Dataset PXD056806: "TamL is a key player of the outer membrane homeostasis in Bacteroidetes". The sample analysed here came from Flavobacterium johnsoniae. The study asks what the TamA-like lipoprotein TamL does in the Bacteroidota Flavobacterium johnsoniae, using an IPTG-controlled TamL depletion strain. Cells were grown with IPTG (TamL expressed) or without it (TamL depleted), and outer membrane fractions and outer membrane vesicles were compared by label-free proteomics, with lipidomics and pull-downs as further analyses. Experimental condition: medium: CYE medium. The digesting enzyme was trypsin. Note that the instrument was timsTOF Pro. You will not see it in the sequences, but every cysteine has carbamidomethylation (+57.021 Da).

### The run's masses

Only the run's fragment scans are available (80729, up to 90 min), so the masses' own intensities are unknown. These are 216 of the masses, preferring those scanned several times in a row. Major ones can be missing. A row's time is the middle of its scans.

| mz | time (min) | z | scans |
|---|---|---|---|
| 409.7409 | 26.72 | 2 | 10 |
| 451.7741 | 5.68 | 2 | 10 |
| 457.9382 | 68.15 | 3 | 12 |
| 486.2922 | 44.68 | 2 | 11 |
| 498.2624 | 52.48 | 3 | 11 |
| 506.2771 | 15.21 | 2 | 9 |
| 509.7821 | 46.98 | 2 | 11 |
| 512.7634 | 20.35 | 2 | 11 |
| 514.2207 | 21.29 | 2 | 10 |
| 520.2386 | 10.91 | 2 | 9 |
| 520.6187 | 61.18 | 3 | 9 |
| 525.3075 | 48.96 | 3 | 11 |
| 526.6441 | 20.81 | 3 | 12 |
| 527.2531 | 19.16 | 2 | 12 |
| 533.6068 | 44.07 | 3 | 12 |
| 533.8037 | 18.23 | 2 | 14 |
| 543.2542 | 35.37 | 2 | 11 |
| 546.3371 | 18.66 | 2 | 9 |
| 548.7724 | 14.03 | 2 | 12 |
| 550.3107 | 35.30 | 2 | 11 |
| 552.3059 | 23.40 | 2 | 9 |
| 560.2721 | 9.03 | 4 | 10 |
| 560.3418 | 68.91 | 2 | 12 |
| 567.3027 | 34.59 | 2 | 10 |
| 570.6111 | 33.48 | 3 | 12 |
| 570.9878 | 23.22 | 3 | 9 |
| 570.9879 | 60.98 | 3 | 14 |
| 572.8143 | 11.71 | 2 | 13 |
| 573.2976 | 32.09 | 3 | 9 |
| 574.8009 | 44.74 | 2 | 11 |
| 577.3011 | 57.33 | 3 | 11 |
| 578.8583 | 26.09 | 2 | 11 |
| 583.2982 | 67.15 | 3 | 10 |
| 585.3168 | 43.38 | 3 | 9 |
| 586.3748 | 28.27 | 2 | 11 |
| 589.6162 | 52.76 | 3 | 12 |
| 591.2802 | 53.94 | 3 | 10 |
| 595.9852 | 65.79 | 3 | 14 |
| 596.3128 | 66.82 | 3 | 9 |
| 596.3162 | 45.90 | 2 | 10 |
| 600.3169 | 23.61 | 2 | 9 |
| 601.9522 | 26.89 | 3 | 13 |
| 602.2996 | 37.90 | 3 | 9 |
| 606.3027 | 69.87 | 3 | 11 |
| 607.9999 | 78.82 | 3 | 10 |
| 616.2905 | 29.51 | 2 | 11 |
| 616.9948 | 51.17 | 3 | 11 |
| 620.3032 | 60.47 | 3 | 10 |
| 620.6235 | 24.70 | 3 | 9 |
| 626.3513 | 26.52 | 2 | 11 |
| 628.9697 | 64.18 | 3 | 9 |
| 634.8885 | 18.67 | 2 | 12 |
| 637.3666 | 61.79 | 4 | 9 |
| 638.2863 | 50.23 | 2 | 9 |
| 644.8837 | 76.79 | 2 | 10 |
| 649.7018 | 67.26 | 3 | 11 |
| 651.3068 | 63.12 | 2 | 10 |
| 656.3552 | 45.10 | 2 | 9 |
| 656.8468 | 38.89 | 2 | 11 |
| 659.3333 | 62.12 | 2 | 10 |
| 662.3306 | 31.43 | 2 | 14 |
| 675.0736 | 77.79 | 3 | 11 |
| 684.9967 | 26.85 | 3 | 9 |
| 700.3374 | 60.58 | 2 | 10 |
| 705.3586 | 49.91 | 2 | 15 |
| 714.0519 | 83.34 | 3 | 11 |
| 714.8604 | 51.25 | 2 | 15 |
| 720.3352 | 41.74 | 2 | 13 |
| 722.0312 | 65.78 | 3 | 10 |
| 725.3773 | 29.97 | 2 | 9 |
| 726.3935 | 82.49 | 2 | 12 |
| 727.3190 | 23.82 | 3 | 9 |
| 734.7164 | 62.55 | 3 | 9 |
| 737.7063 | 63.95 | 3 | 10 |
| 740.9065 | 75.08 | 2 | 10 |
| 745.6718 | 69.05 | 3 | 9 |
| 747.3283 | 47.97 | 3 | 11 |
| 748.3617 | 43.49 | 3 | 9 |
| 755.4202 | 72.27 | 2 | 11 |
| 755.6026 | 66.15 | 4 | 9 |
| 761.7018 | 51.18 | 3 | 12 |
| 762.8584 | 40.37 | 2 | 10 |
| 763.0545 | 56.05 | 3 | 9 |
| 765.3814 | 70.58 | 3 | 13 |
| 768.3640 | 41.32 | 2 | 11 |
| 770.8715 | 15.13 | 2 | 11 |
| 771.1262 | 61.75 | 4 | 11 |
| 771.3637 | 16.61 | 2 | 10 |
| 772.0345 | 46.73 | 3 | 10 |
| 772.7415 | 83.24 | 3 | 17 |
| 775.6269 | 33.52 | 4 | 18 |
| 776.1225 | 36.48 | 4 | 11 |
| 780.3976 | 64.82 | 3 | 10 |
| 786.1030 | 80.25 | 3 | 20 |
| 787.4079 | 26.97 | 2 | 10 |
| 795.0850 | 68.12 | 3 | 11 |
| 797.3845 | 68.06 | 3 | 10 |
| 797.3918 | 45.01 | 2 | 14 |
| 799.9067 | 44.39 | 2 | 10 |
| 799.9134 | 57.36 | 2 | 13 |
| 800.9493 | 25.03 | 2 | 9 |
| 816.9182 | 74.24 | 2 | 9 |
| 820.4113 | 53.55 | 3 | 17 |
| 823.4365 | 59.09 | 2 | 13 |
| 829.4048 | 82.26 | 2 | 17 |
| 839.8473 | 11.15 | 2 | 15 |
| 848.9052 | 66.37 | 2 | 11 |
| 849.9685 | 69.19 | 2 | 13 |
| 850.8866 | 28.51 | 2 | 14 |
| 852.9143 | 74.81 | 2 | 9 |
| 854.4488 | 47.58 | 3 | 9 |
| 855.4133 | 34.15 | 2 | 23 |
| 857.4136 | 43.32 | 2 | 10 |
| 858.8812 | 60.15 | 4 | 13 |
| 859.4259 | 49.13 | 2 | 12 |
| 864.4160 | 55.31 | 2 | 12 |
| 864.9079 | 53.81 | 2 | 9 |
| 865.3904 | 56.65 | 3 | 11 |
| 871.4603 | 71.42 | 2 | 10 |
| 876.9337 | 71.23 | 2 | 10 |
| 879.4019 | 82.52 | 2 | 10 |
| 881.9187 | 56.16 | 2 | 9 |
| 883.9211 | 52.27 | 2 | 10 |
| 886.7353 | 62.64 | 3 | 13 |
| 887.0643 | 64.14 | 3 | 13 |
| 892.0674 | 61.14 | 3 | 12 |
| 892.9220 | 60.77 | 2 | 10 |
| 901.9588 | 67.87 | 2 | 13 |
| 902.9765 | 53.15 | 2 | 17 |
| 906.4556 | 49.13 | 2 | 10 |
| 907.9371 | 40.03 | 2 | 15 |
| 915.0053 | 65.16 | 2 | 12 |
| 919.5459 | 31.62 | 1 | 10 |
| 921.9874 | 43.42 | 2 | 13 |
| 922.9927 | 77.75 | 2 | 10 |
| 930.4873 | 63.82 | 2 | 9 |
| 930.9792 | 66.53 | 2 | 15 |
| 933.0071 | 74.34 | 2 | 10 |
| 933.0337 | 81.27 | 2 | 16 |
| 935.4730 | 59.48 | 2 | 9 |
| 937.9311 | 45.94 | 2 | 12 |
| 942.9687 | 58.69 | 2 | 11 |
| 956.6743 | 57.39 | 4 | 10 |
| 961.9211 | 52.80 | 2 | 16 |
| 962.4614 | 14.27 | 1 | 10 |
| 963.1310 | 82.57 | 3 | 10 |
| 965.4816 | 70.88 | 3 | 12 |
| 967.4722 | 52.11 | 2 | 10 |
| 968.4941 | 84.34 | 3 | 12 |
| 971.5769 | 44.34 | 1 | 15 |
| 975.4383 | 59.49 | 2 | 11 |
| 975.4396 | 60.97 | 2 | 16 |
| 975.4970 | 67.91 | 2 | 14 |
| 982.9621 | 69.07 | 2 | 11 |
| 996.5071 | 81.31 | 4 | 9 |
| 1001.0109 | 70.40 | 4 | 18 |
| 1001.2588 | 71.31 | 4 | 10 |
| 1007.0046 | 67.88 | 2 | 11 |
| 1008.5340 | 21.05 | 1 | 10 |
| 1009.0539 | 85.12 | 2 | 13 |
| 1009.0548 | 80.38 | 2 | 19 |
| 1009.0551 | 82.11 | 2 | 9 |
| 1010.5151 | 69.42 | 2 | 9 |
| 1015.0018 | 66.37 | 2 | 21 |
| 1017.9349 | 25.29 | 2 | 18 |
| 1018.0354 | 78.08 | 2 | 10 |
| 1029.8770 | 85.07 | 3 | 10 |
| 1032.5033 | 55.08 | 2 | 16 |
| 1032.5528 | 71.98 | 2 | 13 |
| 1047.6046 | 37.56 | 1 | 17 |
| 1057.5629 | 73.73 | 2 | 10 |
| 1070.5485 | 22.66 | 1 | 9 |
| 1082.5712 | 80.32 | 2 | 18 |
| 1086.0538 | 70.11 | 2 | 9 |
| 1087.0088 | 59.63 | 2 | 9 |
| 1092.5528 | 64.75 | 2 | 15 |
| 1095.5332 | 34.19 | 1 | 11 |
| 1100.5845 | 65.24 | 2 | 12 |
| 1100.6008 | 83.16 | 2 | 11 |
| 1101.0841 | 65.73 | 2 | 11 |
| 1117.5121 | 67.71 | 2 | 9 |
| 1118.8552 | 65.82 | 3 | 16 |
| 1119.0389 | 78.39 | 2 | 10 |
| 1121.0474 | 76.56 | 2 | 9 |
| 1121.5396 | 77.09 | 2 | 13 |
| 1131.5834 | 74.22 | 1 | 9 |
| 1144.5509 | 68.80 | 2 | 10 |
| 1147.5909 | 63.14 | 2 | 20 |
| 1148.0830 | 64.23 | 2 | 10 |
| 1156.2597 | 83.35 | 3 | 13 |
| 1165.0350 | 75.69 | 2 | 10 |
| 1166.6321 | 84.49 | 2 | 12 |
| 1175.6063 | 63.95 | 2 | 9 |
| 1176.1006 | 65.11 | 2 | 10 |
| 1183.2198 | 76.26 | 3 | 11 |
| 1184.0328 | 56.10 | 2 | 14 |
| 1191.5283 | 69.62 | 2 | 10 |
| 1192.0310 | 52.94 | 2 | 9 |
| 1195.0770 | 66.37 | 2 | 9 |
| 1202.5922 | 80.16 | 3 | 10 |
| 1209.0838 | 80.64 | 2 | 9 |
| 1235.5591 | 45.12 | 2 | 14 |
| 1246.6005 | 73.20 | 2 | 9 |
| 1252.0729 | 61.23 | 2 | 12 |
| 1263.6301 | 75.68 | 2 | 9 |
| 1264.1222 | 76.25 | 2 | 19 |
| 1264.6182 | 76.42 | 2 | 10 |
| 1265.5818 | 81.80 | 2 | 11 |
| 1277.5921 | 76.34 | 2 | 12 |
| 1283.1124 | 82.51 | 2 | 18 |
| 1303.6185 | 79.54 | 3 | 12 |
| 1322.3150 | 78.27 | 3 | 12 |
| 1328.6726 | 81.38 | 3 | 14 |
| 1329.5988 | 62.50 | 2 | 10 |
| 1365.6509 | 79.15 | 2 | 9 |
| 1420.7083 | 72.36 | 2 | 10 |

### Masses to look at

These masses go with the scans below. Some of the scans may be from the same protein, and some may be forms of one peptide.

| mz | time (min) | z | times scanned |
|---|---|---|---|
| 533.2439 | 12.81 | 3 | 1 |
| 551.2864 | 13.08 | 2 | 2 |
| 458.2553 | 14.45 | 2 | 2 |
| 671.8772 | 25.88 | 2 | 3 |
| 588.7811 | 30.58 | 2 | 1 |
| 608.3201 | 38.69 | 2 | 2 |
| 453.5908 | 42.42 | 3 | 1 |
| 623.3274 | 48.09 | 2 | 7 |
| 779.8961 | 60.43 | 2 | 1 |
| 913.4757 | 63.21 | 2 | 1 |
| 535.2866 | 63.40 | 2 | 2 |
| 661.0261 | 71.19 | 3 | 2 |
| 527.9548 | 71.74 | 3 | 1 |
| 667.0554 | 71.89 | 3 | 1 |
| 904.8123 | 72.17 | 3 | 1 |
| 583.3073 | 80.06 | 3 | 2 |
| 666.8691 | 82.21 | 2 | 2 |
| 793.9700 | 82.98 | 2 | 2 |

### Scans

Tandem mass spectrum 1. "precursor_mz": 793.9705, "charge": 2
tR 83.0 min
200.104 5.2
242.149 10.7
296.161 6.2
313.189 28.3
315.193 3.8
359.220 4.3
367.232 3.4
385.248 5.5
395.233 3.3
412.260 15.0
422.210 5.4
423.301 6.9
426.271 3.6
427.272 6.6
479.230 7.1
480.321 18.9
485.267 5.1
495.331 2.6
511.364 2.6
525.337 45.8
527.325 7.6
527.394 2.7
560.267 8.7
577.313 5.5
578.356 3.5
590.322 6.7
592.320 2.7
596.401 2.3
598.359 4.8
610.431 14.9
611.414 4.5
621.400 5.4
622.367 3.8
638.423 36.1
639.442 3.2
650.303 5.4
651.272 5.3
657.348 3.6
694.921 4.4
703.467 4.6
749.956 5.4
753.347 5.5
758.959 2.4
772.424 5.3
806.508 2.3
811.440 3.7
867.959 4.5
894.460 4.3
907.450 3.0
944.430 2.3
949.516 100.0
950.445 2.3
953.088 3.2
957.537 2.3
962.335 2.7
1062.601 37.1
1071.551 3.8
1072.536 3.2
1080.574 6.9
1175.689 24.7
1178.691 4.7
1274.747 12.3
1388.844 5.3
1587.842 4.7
Match: AQIVILPIFLGSGMK
ID confidence: 0.99
Assignments:
ion	m/z
y4	422.210
y5	479.230
y6	592.320
y9	949.516
y10	1062.601
y11	1175.689
y12	1274.747
b2	200.104
b3	313.189
b4	412.260
b5	525.337
b6	638.423
b3-NH3	296.161
b4-NH3	395.233
b6-NH3	621.400
a6	610.431
internal QI	242.149
internal VILP	423.301

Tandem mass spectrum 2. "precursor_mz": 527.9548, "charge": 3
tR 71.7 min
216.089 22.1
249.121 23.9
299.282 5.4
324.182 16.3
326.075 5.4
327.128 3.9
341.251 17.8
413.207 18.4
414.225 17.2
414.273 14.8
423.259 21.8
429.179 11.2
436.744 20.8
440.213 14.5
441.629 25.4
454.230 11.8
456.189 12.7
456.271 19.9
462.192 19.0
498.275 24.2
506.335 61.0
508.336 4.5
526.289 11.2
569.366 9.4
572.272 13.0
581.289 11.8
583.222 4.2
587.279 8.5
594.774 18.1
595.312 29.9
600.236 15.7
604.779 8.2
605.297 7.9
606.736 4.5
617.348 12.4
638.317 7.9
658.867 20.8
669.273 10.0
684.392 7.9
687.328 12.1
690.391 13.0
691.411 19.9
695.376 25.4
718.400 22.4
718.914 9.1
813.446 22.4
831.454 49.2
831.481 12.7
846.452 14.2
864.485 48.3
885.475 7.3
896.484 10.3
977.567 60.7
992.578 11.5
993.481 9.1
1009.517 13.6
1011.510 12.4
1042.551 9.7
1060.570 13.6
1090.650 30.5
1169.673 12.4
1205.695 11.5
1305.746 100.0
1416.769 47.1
Match: FETNLLDDKVLFK
ID confidence: 0.90
Assignments:
ion	m/z
y4	506.335
y7	864.485
y8	977.567
y9	1090.650
y11	1305.746
b5	605.297
y12-H2O	1416.769
b5-H2O	587.279
a2	249.121

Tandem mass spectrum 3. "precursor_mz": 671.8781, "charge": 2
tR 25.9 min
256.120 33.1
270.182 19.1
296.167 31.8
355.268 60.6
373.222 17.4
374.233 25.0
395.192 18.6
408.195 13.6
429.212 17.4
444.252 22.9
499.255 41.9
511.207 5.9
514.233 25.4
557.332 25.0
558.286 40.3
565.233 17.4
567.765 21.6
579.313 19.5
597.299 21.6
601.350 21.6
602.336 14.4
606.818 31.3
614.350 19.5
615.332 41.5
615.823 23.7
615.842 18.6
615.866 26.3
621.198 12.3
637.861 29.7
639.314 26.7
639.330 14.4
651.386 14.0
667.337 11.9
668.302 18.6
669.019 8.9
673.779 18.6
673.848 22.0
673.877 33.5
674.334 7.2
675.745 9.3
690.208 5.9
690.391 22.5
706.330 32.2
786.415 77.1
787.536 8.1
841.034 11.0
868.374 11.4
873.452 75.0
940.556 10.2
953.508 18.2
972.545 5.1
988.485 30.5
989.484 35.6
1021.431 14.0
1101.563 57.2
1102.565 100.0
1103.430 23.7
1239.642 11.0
Match: LKLDSGGAVVNNR
ID confidence: 0.99
Assignments:
ion	m/z
y5	601.350
y8	786.415
y9	873.452
y10	988.485
y11	1101.563
y12(2+)	615.332
b3	355.268
b5	557.332
b6	614.350
b10	940.556
y12-NH3(2+)	606.818
internal AVV	270.182
y10 isotope	989.484

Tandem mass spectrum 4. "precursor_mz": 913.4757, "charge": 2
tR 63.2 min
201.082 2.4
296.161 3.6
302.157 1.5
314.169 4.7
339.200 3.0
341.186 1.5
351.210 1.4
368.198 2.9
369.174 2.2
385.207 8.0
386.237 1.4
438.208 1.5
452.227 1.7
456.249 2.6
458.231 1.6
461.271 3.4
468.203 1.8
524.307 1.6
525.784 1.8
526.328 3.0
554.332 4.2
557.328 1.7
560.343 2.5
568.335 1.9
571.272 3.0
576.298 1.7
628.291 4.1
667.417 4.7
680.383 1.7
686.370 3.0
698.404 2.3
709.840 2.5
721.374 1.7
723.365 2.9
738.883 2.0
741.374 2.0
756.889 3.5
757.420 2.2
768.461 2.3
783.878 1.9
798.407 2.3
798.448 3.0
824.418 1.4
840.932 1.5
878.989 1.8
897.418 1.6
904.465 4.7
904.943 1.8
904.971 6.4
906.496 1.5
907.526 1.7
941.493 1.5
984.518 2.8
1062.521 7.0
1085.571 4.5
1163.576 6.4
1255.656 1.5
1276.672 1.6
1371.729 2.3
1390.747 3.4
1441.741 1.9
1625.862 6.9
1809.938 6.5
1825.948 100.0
Match: EAIAADGLTWTHVSNLK
ID confidence: 0.99
Assignments:
ion	m/z
y4	461.271
y5	560.343
y7	798.448
y8	984.518
y9	1085.571
y13	1441.741
y13(2+)	721.374
y14(2+)	756.889
y15	1625.862
b3	314.169
b4	385.207
b5	456.249
b6	571.272
b7	628.291
b8	741.374
b15(2+)	783.878
b3-H2O	296.161
b8-H2O	723.365
b9-H2O	824.418
prec-H2O(2+)	904.465
prec-NH3(2+)	904.971
prec	1825.948
internal HVSN	438.208

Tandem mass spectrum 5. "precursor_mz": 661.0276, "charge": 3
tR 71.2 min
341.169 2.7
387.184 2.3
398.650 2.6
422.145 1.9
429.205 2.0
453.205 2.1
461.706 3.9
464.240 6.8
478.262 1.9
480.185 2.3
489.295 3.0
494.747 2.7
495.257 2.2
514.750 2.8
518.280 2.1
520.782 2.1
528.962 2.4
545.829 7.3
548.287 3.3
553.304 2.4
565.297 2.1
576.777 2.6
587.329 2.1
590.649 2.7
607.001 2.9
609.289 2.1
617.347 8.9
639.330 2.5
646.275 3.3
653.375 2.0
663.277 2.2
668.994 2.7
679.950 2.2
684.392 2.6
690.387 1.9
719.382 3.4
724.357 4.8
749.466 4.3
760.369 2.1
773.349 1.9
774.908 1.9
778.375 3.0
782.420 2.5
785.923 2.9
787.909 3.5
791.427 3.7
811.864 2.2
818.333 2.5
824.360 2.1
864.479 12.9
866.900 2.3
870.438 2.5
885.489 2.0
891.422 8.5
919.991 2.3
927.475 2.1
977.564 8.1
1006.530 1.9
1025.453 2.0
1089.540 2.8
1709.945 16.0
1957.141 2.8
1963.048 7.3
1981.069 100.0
Match: GDVKFETNLLDDKVLFK
ID confidence: 0.99
Assignments:
ion	m/z
y6	749.466
y7	864.479
y8	977.564
y8(2+)	489.295
y9(2+)	545.829
y11(2+)	653.375
y13(2+)	791.427
y14	1709.945
b8	891.422
b14(2+)	787.909
y13-H2O(2+)	782.420
prec	1981.069

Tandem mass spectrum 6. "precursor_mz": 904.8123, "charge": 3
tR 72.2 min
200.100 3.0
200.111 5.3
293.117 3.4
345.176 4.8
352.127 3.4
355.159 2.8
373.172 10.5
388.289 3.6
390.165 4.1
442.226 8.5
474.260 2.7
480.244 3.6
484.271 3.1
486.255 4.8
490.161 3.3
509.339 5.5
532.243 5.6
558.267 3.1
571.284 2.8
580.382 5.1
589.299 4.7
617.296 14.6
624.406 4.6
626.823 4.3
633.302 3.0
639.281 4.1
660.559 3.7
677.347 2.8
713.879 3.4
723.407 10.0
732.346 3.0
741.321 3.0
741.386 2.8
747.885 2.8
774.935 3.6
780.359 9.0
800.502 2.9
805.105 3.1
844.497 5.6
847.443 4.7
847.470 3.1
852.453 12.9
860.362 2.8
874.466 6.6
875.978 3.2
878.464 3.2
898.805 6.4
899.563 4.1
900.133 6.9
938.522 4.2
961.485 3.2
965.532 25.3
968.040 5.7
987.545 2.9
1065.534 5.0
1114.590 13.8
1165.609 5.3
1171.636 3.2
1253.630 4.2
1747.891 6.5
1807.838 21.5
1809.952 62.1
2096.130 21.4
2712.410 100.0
Match: TAEALMYGKPILATSEALEGYDIKK
ID confidence: 0.99
Assignments:
ion	m/z
y3	388.289
y6	723.407
y7	852.453
y8	965.532
y10	1165.609
y11(2+)	626.823
y12(2+)	677.347
y17(2+)	938.522
y19	2096.130
y23(3+)	847.443
b4	373.172
b5	486.255
b6	617.296
b7	780.359
b17	1747.891
y8-H2O(2+)	474.260
b4-H2O	355.159
a4	345.176
a6	589.299
prec-H2O(3+)	898.805
prec	2712.410

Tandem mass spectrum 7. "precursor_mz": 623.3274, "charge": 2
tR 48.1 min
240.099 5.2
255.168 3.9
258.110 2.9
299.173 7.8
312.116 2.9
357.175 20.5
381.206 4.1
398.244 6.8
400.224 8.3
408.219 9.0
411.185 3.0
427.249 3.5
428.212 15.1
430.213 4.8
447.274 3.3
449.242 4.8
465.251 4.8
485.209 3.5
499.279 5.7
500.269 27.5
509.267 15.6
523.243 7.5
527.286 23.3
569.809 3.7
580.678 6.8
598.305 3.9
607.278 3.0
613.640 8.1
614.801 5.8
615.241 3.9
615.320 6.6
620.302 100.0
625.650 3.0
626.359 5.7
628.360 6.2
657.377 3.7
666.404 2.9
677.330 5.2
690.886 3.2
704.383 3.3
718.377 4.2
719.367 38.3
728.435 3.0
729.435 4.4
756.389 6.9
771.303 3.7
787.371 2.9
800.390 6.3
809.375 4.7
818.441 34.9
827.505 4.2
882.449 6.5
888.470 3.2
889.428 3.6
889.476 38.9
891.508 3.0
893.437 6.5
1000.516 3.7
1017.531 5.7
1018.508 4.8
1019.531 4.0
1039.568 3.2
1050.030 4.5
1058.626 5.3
Match: VEQAVVPDFGGK
ID confidence: 0.99
Assignments:
ion	m/z
y4	408.219
y5	523.243
y6	620.302
y7	719.367
y8	818.441
y9	889.476
y10	1017.531
y10(2+)	509.267
b3	357.175
b4	428.212
b5	527.286
b6	626.359
y10-NH3	1000.516
y10-H2O(2+)	500.269
b4-NH3	411.185
internal QAV	299.173

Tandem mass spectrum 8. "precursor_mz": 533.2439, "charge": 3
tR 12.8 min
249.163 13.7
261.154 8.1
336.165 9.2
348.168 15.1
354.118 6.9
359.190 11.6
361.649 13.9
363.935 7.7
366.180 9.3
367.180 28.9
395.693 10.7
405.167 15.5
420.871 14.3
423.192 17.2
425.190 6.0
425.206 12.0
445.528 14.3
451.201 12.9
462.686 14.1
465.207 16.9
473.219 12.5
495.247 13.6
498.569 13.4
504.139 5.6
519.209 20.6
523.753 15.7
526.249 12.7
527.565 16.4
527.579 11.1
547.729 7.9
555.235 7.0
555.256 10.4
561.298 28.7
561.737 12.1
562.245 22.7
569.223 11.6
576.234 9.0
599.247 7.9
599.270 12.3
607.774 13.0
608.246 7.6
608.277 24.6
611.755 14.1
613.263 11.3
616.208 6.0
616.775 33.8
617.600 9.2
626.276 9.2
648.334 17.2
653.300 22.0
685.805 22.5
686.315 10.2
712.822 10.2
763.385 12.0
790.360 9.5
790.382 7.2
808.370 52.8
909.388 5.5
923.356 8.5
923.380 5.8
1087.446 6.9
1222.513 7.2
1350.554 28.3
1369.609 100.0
Match: DIHGMVHCSGGAQTK
ID confidence: 0.99
Assignments:
ion	m/z
y6	561.298
y7	648.334
y8	808.370
y9(2+)	473.219
y12(2+)	616.775
y13	1369.609
b3	366.180
b4	423.192
b6	653.300
b7	790.360
b7(2+)	395.693
b9(2+)	519.209
b10(2+)	547.729
b11(2+)	576.234
b12	1222.513
b12(2+)	611.755
b13	1350.554
y3-NH3	359.190
y12-H2O(2+)	607.774
y12-NH3(2+)	608.277
b3-H2O	348.168
prec-NH3(3+)	527.565

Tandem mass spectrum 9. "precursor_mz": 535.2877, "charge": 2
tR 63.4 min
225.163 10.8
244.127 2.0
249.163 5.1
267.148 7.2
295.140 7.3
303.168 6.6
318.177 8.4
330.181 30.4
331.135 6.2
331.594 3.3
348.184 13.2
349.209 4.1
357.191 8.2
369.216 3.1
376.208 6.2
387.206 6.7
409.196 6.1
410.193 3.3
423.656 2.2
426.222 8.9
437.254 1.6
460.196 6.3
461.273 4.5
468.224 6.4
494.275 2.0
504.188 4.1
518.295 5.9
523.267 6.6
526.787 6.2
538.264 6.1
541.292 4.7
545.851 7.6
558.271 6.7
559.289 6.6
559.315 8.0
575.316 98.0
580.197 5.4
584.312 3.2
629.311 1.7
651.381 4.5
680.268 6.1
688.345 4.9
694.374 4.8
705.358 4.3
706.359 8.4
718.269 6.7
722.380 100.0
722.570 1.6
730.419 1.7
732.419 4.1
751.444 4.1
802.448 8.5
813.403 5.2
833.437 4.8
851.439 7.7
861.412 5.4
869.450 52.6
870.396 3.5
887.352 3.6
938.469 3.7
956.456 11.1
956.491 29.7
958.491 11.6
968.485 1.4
Match: LSFFGGISNK
ID confidence: 0.99
Assignments:
ion	m/z
y3	348.184
y4	461.273
y5	518.295
y6	575.316
y8	869.450
y9	956.491
b7	722.380
y2-NH3	244.127
y7-NH3	705.358
y8-H2O	851.439
y8-H2O(2+)	426.222
y9-H2O	938.469
b3-H2O	330.181

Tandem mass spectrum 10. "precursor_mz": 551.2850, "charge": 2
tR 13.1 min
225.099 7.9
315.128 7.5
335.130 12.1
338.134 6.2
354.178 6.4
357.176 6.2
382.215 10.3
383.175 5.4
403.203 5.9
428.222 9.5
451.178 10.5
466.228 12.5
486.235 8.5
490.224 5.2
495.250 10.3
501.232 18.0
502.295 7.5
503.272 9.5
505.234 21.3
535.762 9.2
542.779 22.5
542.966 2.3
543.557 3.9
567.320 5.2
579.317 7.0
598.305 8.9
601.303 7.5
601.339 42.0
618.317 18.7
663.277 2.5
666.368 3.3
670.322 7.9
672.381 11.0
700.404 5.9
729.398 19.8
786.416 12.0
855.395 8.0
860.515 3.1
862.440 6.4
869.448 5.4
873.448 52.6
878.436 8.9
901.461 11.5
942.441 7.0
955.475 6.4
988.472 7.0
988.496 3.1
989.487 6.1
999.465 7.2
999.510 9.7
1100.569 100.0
Relative to scan 3, this peptide measures about 241.19 Da lighter. The peaks in common include scan 3's y5, y8, y9 and y10.
Match: LDSGGAVVNNR
ID confidence: 0.99
Assignments:
ion	m/z
y3	403.203
y5	601.339
y6	672.381
y7	729.398
y8	786.416
y9	873.448
y10	988.472
b6	501.232
y9-H2O(2+)	428.222
y10-NH3(2+)	486.235
prec-NH3(2+)	542.779

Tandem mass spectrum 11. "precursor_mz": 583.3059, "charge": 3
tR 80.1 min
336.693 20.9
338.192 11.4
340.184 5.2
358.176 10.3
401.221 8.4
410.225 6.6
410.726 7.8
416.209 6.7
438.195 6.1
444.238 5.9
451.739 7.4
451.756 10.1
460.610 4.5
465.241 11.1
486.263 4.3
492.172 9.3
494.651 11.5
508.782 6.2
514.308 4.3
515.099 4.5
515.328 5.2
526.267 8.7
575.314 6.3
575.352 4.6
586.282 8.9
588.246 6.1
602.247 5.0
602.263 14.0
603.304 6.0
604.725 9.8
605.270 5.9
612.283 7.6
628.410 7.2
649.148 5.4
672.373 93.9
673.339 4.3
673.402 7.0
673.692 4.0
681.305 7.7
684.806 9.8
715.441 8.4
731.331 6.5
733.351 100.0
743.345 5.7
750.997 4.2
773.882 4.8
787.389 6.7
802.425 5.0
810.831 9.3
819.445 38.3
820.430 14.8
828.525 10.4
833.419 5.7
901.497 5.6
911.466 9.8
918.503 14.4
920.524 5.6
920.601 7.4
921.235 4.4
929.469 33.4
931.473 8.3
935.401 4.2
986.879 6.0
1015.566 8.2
Match: DGDKLGFPVFPLEWK
ID confidence: 0.90
Assignments:
ion	m/z
y4	575.314
y5	672.373
y5(2+)	336.693
y6	819.445
y6(2+)	410.225
y7	918.503
y8	1015.566
b6	586.282
b7	733.351
b9	929.469
b9(2+)	465.241
y6-NH3	802.425
y6-H2O(2+)	401.221
y7-NH3	901.497
b7-H2O(2+)	358.176
b9-H2O	911.466
internal PLEW	526.267

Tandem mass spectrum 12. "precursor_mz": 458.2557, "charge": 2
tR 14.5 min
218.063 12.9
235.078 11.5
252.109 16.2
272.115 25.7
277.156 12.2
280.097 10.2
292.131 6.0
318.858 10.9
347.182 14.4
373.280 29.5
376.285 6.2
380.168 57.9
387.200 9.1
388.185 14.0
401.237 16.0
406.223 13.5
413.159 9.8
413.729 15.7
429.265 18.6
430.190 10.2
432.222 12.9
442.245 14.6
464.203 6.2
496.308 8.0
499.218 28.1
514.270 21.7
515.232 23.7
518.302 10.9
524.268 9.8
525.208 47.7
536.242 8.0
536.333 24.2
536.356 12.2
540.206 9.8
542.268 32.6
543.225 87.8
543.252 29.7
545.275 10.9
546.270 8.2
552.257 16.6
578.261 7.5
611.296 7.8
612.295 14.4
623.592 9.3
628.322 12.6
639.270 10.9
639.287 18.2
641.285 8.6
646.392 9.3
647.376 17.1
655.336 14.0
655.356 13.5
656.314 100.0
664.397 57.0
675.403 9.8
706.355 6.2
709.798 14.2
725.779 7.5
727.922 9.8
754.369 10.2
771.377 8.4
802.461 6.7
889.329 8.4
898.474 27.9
Match: NHQYLIK
ID confidence: 0.95
Assignments:
ion	m/z
y3	373.280
y5	664.397
y6(2+)	401.237
b2	252.109
b3	380.168
b4	543.225
b4(2+)	272.115
b5	656.314
y5-NH3	647.376
b2-NH3	235.078
b5-NH3	639.287
a4	515.232
a5	628.322
internal HQYL	542.268

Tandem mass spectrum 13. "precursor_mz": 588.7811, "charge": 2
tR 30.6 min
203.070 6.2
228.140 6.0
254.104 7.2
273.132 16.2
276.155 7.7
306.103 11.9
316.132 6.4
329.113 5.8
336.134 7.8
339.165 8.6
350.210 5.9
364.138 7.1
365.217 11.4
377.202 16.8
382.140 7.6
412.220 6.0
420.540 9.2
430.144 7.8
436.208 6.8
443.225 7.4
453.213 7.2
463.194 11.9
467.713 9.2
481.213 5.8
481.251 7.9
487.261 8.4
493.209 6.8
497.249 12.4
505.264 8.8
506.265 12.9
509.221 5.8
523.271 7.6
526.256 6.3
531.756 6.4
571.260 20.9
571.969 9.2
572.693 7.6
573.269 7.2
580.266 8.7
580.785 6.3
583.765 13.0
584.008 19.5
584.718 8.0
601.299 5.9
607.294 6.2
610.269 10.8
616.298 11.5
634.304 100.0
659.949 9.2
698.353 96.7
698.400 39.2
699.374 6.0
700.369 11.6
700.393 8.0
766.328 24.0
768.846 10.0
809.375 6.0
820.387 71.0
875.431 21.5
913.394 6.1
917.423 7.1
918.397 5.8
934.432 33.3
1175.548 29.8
Match: ELNWEQTEK
ID confidence: 0.99
Assignments:
ion	m/z
y2	276.155
y3	377.202
y4	505.264
y5	634.304
y6	820.387
y7	934.432
y7(2+)	467.713
y5-H2O	616.298
b3-H2O	339.165
prec-NH3(2+)	580.266

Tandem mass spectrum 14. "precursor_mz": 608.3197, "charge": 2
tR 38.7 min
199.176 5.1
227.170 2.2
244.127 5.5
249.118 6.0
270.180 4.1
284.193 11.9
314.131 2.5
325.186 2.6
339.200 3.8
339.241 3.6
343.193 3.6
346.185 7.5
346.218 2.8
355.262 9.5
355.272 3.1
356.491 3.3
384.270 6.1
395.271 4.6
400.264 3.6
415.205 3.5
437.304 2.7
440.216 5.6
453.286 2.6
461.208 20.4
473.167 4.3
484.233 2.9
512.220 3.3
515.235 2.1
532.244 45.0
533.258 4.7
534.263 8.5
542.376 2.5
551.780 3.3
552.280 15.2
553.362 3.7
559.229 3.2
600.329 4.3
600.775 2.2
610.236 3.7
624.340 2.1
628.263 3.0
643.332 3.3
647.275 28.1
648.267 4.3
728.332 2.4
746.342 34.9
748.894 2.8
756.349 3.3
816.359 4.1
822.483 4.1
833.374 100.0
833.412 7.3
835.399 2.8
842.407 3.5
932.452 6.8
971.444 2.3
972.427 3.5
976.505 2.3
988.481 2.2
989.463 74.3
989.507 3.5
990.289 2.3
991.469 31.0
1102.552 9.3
Match: unassigned

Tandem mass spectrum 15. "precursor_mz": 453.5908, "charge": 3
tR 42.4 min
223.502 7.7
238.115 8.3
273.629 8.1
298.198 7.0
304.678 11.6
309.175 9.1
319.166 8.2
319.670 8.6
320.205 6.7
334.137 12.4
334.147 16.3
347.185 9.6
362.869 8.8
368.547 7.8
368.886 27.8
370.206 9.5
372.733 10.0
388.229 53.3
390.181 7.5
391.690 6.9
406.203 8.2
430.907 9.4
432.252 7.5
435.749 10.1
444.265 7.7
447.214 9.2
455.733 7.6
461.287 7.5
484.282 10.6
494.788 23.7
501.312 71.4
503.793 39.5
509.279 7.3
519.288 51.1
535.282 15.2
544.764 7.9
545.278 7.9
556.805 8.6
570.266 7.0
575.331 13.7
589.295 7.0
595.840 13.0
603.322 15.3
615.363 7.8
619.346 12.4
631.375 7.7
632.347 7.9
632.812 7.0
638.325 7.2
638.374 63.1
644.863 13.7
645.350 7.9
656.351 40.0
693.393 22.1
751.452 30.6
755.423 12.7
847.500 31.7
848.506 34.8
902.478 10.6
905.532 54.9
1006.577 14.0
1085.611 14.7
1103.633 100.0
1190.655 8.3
Match: APSPTGPLHIGGVR
ID confidence: 0.99
Assignments:
ion	m/z
y4	388.229
y5	501.312
y6	638.374
y7	751.452
y8	848.506
y9	905.532
y10	1006.577
y10(2+)	503.793
y11	1103.633
y11(3+)	368.547
y12	1190.655
y12(2+)	595.840
y5-NH3	484.282
y10-H2O(2+)	494.788
y11-H2O	1085.611
b3-H2O	238.115
internal PLHI	461.287
internal PLHIGG	575.331
internal PTGPLH	603.322

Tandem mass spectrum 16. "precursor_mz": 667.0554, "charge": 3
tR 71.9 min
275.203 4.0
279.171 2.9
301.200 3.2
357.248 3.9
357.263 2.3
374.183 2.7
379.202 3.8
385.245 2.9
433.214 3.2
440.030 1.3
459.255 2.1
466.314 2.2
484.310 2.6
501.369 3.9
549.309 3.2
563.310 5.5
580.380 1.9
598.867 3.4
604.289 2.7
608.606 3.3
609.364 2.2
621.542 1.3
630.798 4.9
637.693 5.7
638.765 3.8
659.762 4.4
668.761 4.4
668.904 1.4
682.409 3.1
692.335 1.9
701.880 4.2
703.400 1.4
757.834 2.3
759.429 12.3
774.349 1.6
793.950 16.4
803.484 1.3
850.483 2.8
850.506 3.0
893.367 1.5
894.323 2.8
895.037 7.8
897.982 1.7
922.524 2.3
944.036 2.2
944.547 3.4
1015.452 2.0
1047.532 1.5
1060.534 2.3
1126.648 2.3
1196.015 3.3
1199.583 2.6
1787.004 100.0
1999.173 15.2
Match: LVSLALEERNPFEIIKK
ID confidence: 0.99
Assignments:
ion	m/z
y2	275.203
y4	501.369
y11(2+)	701.880
y13(2+)	793.950
y14(2+)	850.483
y15	1787.004
b5	484.310
b10(2+)	563.310
y9-H2O	1126.648

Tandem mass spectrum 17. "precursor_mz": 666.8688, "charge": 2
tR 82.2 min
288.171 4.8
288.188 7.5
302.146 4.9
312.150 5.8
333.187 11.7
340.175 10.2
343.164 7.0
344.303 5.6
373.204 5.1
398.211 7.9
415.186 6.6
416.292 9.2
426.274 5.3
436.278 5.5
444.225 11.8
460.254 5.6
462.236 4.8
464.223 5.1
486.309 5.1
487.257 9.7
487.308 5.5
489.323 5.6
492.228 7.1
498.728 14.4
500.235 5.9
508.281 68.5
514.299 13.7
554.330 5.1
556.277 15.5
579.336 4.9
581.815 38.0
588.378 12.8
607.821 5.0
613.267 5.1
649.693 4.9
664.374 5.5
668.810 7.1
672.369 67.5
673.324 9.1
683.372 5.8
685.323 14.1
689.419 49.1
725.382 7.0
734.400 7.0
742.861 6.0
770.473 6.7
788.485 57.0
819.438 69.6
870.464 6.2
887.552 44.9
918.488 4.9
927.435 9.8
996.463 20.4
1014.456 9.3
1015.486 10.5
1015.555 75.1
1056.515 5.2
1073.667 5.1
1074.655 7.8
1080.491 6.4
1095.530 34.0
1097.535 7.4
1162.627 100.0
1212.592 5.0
Relative to scan 11, this peptide measures about 415.17 Da lighter. The peaks in common include scan 11's y5, y6 and y8. Shifted by that mass: that scan's b9 to 514.299 (b5 here).
Match: LGFPVFPLEWK
ID confidence: 0.99
Assignments:
ion	m/z
y2	333.187
y3	462.236
y5	672.369
y6	819.438
y8	1015.555
y8(2+)	508.281
y9	1162.627
y9(2+)	581.815
b5	514.299
y3-H2O	444.225
a5	486.309
internal GFP	302.146
internal PVFPL	554.330
internal PVFPLE	683.372
Likely co-fragmented peptide: LAGDAQELESVVVTTALGVK, charge 3, m/z 667.37; its peaks: y7 689.419, y8 788.485, y9 887.552, b9 927.435

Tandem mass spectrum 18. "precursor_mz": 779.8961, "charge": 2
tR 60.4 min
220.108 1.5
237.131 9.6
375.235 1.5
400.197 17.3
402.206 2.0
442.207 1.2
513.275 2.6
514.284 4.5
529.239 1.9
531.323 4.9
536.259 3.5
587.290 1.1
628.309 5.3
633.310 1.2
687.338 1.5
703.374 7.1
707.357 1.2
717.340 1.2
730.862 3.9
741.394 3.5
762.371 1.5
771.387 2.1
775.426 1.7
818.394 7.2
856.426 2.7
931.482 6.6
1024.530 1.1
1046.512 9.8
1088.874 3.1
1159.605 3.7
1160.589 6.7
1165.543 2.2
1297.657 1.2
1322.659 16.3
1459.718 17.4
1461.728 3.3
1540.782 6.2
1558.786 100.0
Match: no confident match

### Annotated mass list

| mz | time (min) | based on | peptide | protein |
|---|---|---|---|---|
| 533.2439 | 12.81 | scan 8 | DIHGMVHCSGGAQTK | Phosphoribosylformylglycinamidine cyclo-ligase (A0A1M5NRL6) |
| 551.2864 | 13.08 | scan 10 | LDSGGAVVNNR | Uncharacterized protein (A5FN39) |
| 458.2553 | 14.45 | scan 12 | NHQYLIK | gltX |
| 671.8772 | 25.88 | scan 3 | LKLDSGGAVVNNR | Uncharacterized protein (A5FN39) |
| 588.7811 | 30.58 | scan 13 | ELNWEQTEK | TIGR03643 family protein (A0A1J7BS08) |
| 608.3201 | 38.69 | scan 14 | no label | - |
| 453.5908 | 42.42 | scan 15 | APSPTGPLHIGGVR | gltX |
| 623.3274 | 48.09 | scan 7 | VEQAVVPDFGGK | Hypothetical lipoprotein (A5FNN3) |
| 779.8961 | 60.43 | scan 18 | no label | - |
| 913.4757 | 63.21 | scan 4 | EAIAADGLTWTHVSNLK | Thioredoxin-like (A0A1M5QNC0) |
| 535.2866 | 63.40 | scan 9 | LSFFGGISNK | Uncharacterized protein (A5FN39) |
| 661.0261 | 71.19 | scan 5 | GDVKFETNLLDDKVLFK | gltX |
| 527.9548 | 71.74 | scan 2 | FETNLLDDKVLFK | gltX |
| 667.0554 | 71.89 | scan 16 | LVSLALEERNPFEIIKK | TIGR03643 family protein (A0A1J7BS08) |
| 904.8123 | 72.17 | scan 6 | TAEALMYGKPILATSEALEGYDIKK | Uncharacterized protein (A5FN39) |
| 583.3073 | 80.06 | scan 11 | DGDKLGFPVFPLEWK | gltX |
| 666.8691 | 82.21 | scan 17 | LGFPVFPLEWK | gltX |
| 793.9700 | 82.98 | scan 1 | AQIVILPIFLGSGMK | Uncharacterized protein (A5FN39) |

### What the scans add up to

- Scans 1, 3, 6, 9 and 10: 5 peptides of Uncharacterized protein (Fjoh_0344, A5FN39). These scans cover residues 10-22, 56-65, 264-278 and 281-305 of its 370 residues.
- Scans 2, 5, 11, 12, 15 and 17: 6 peptides of Glutamate--tRNA ligase (gltX, A5FL73). These scans cover residues 10-23, 180-196, 265-279 and 346-352 of its 501 residues.
- Scans 13 and 16: 2 peptides of TIGR03643 family protein (BKM63_12705, A0A1J7BS08). These scans cover residues 8-33 of its 92 residues.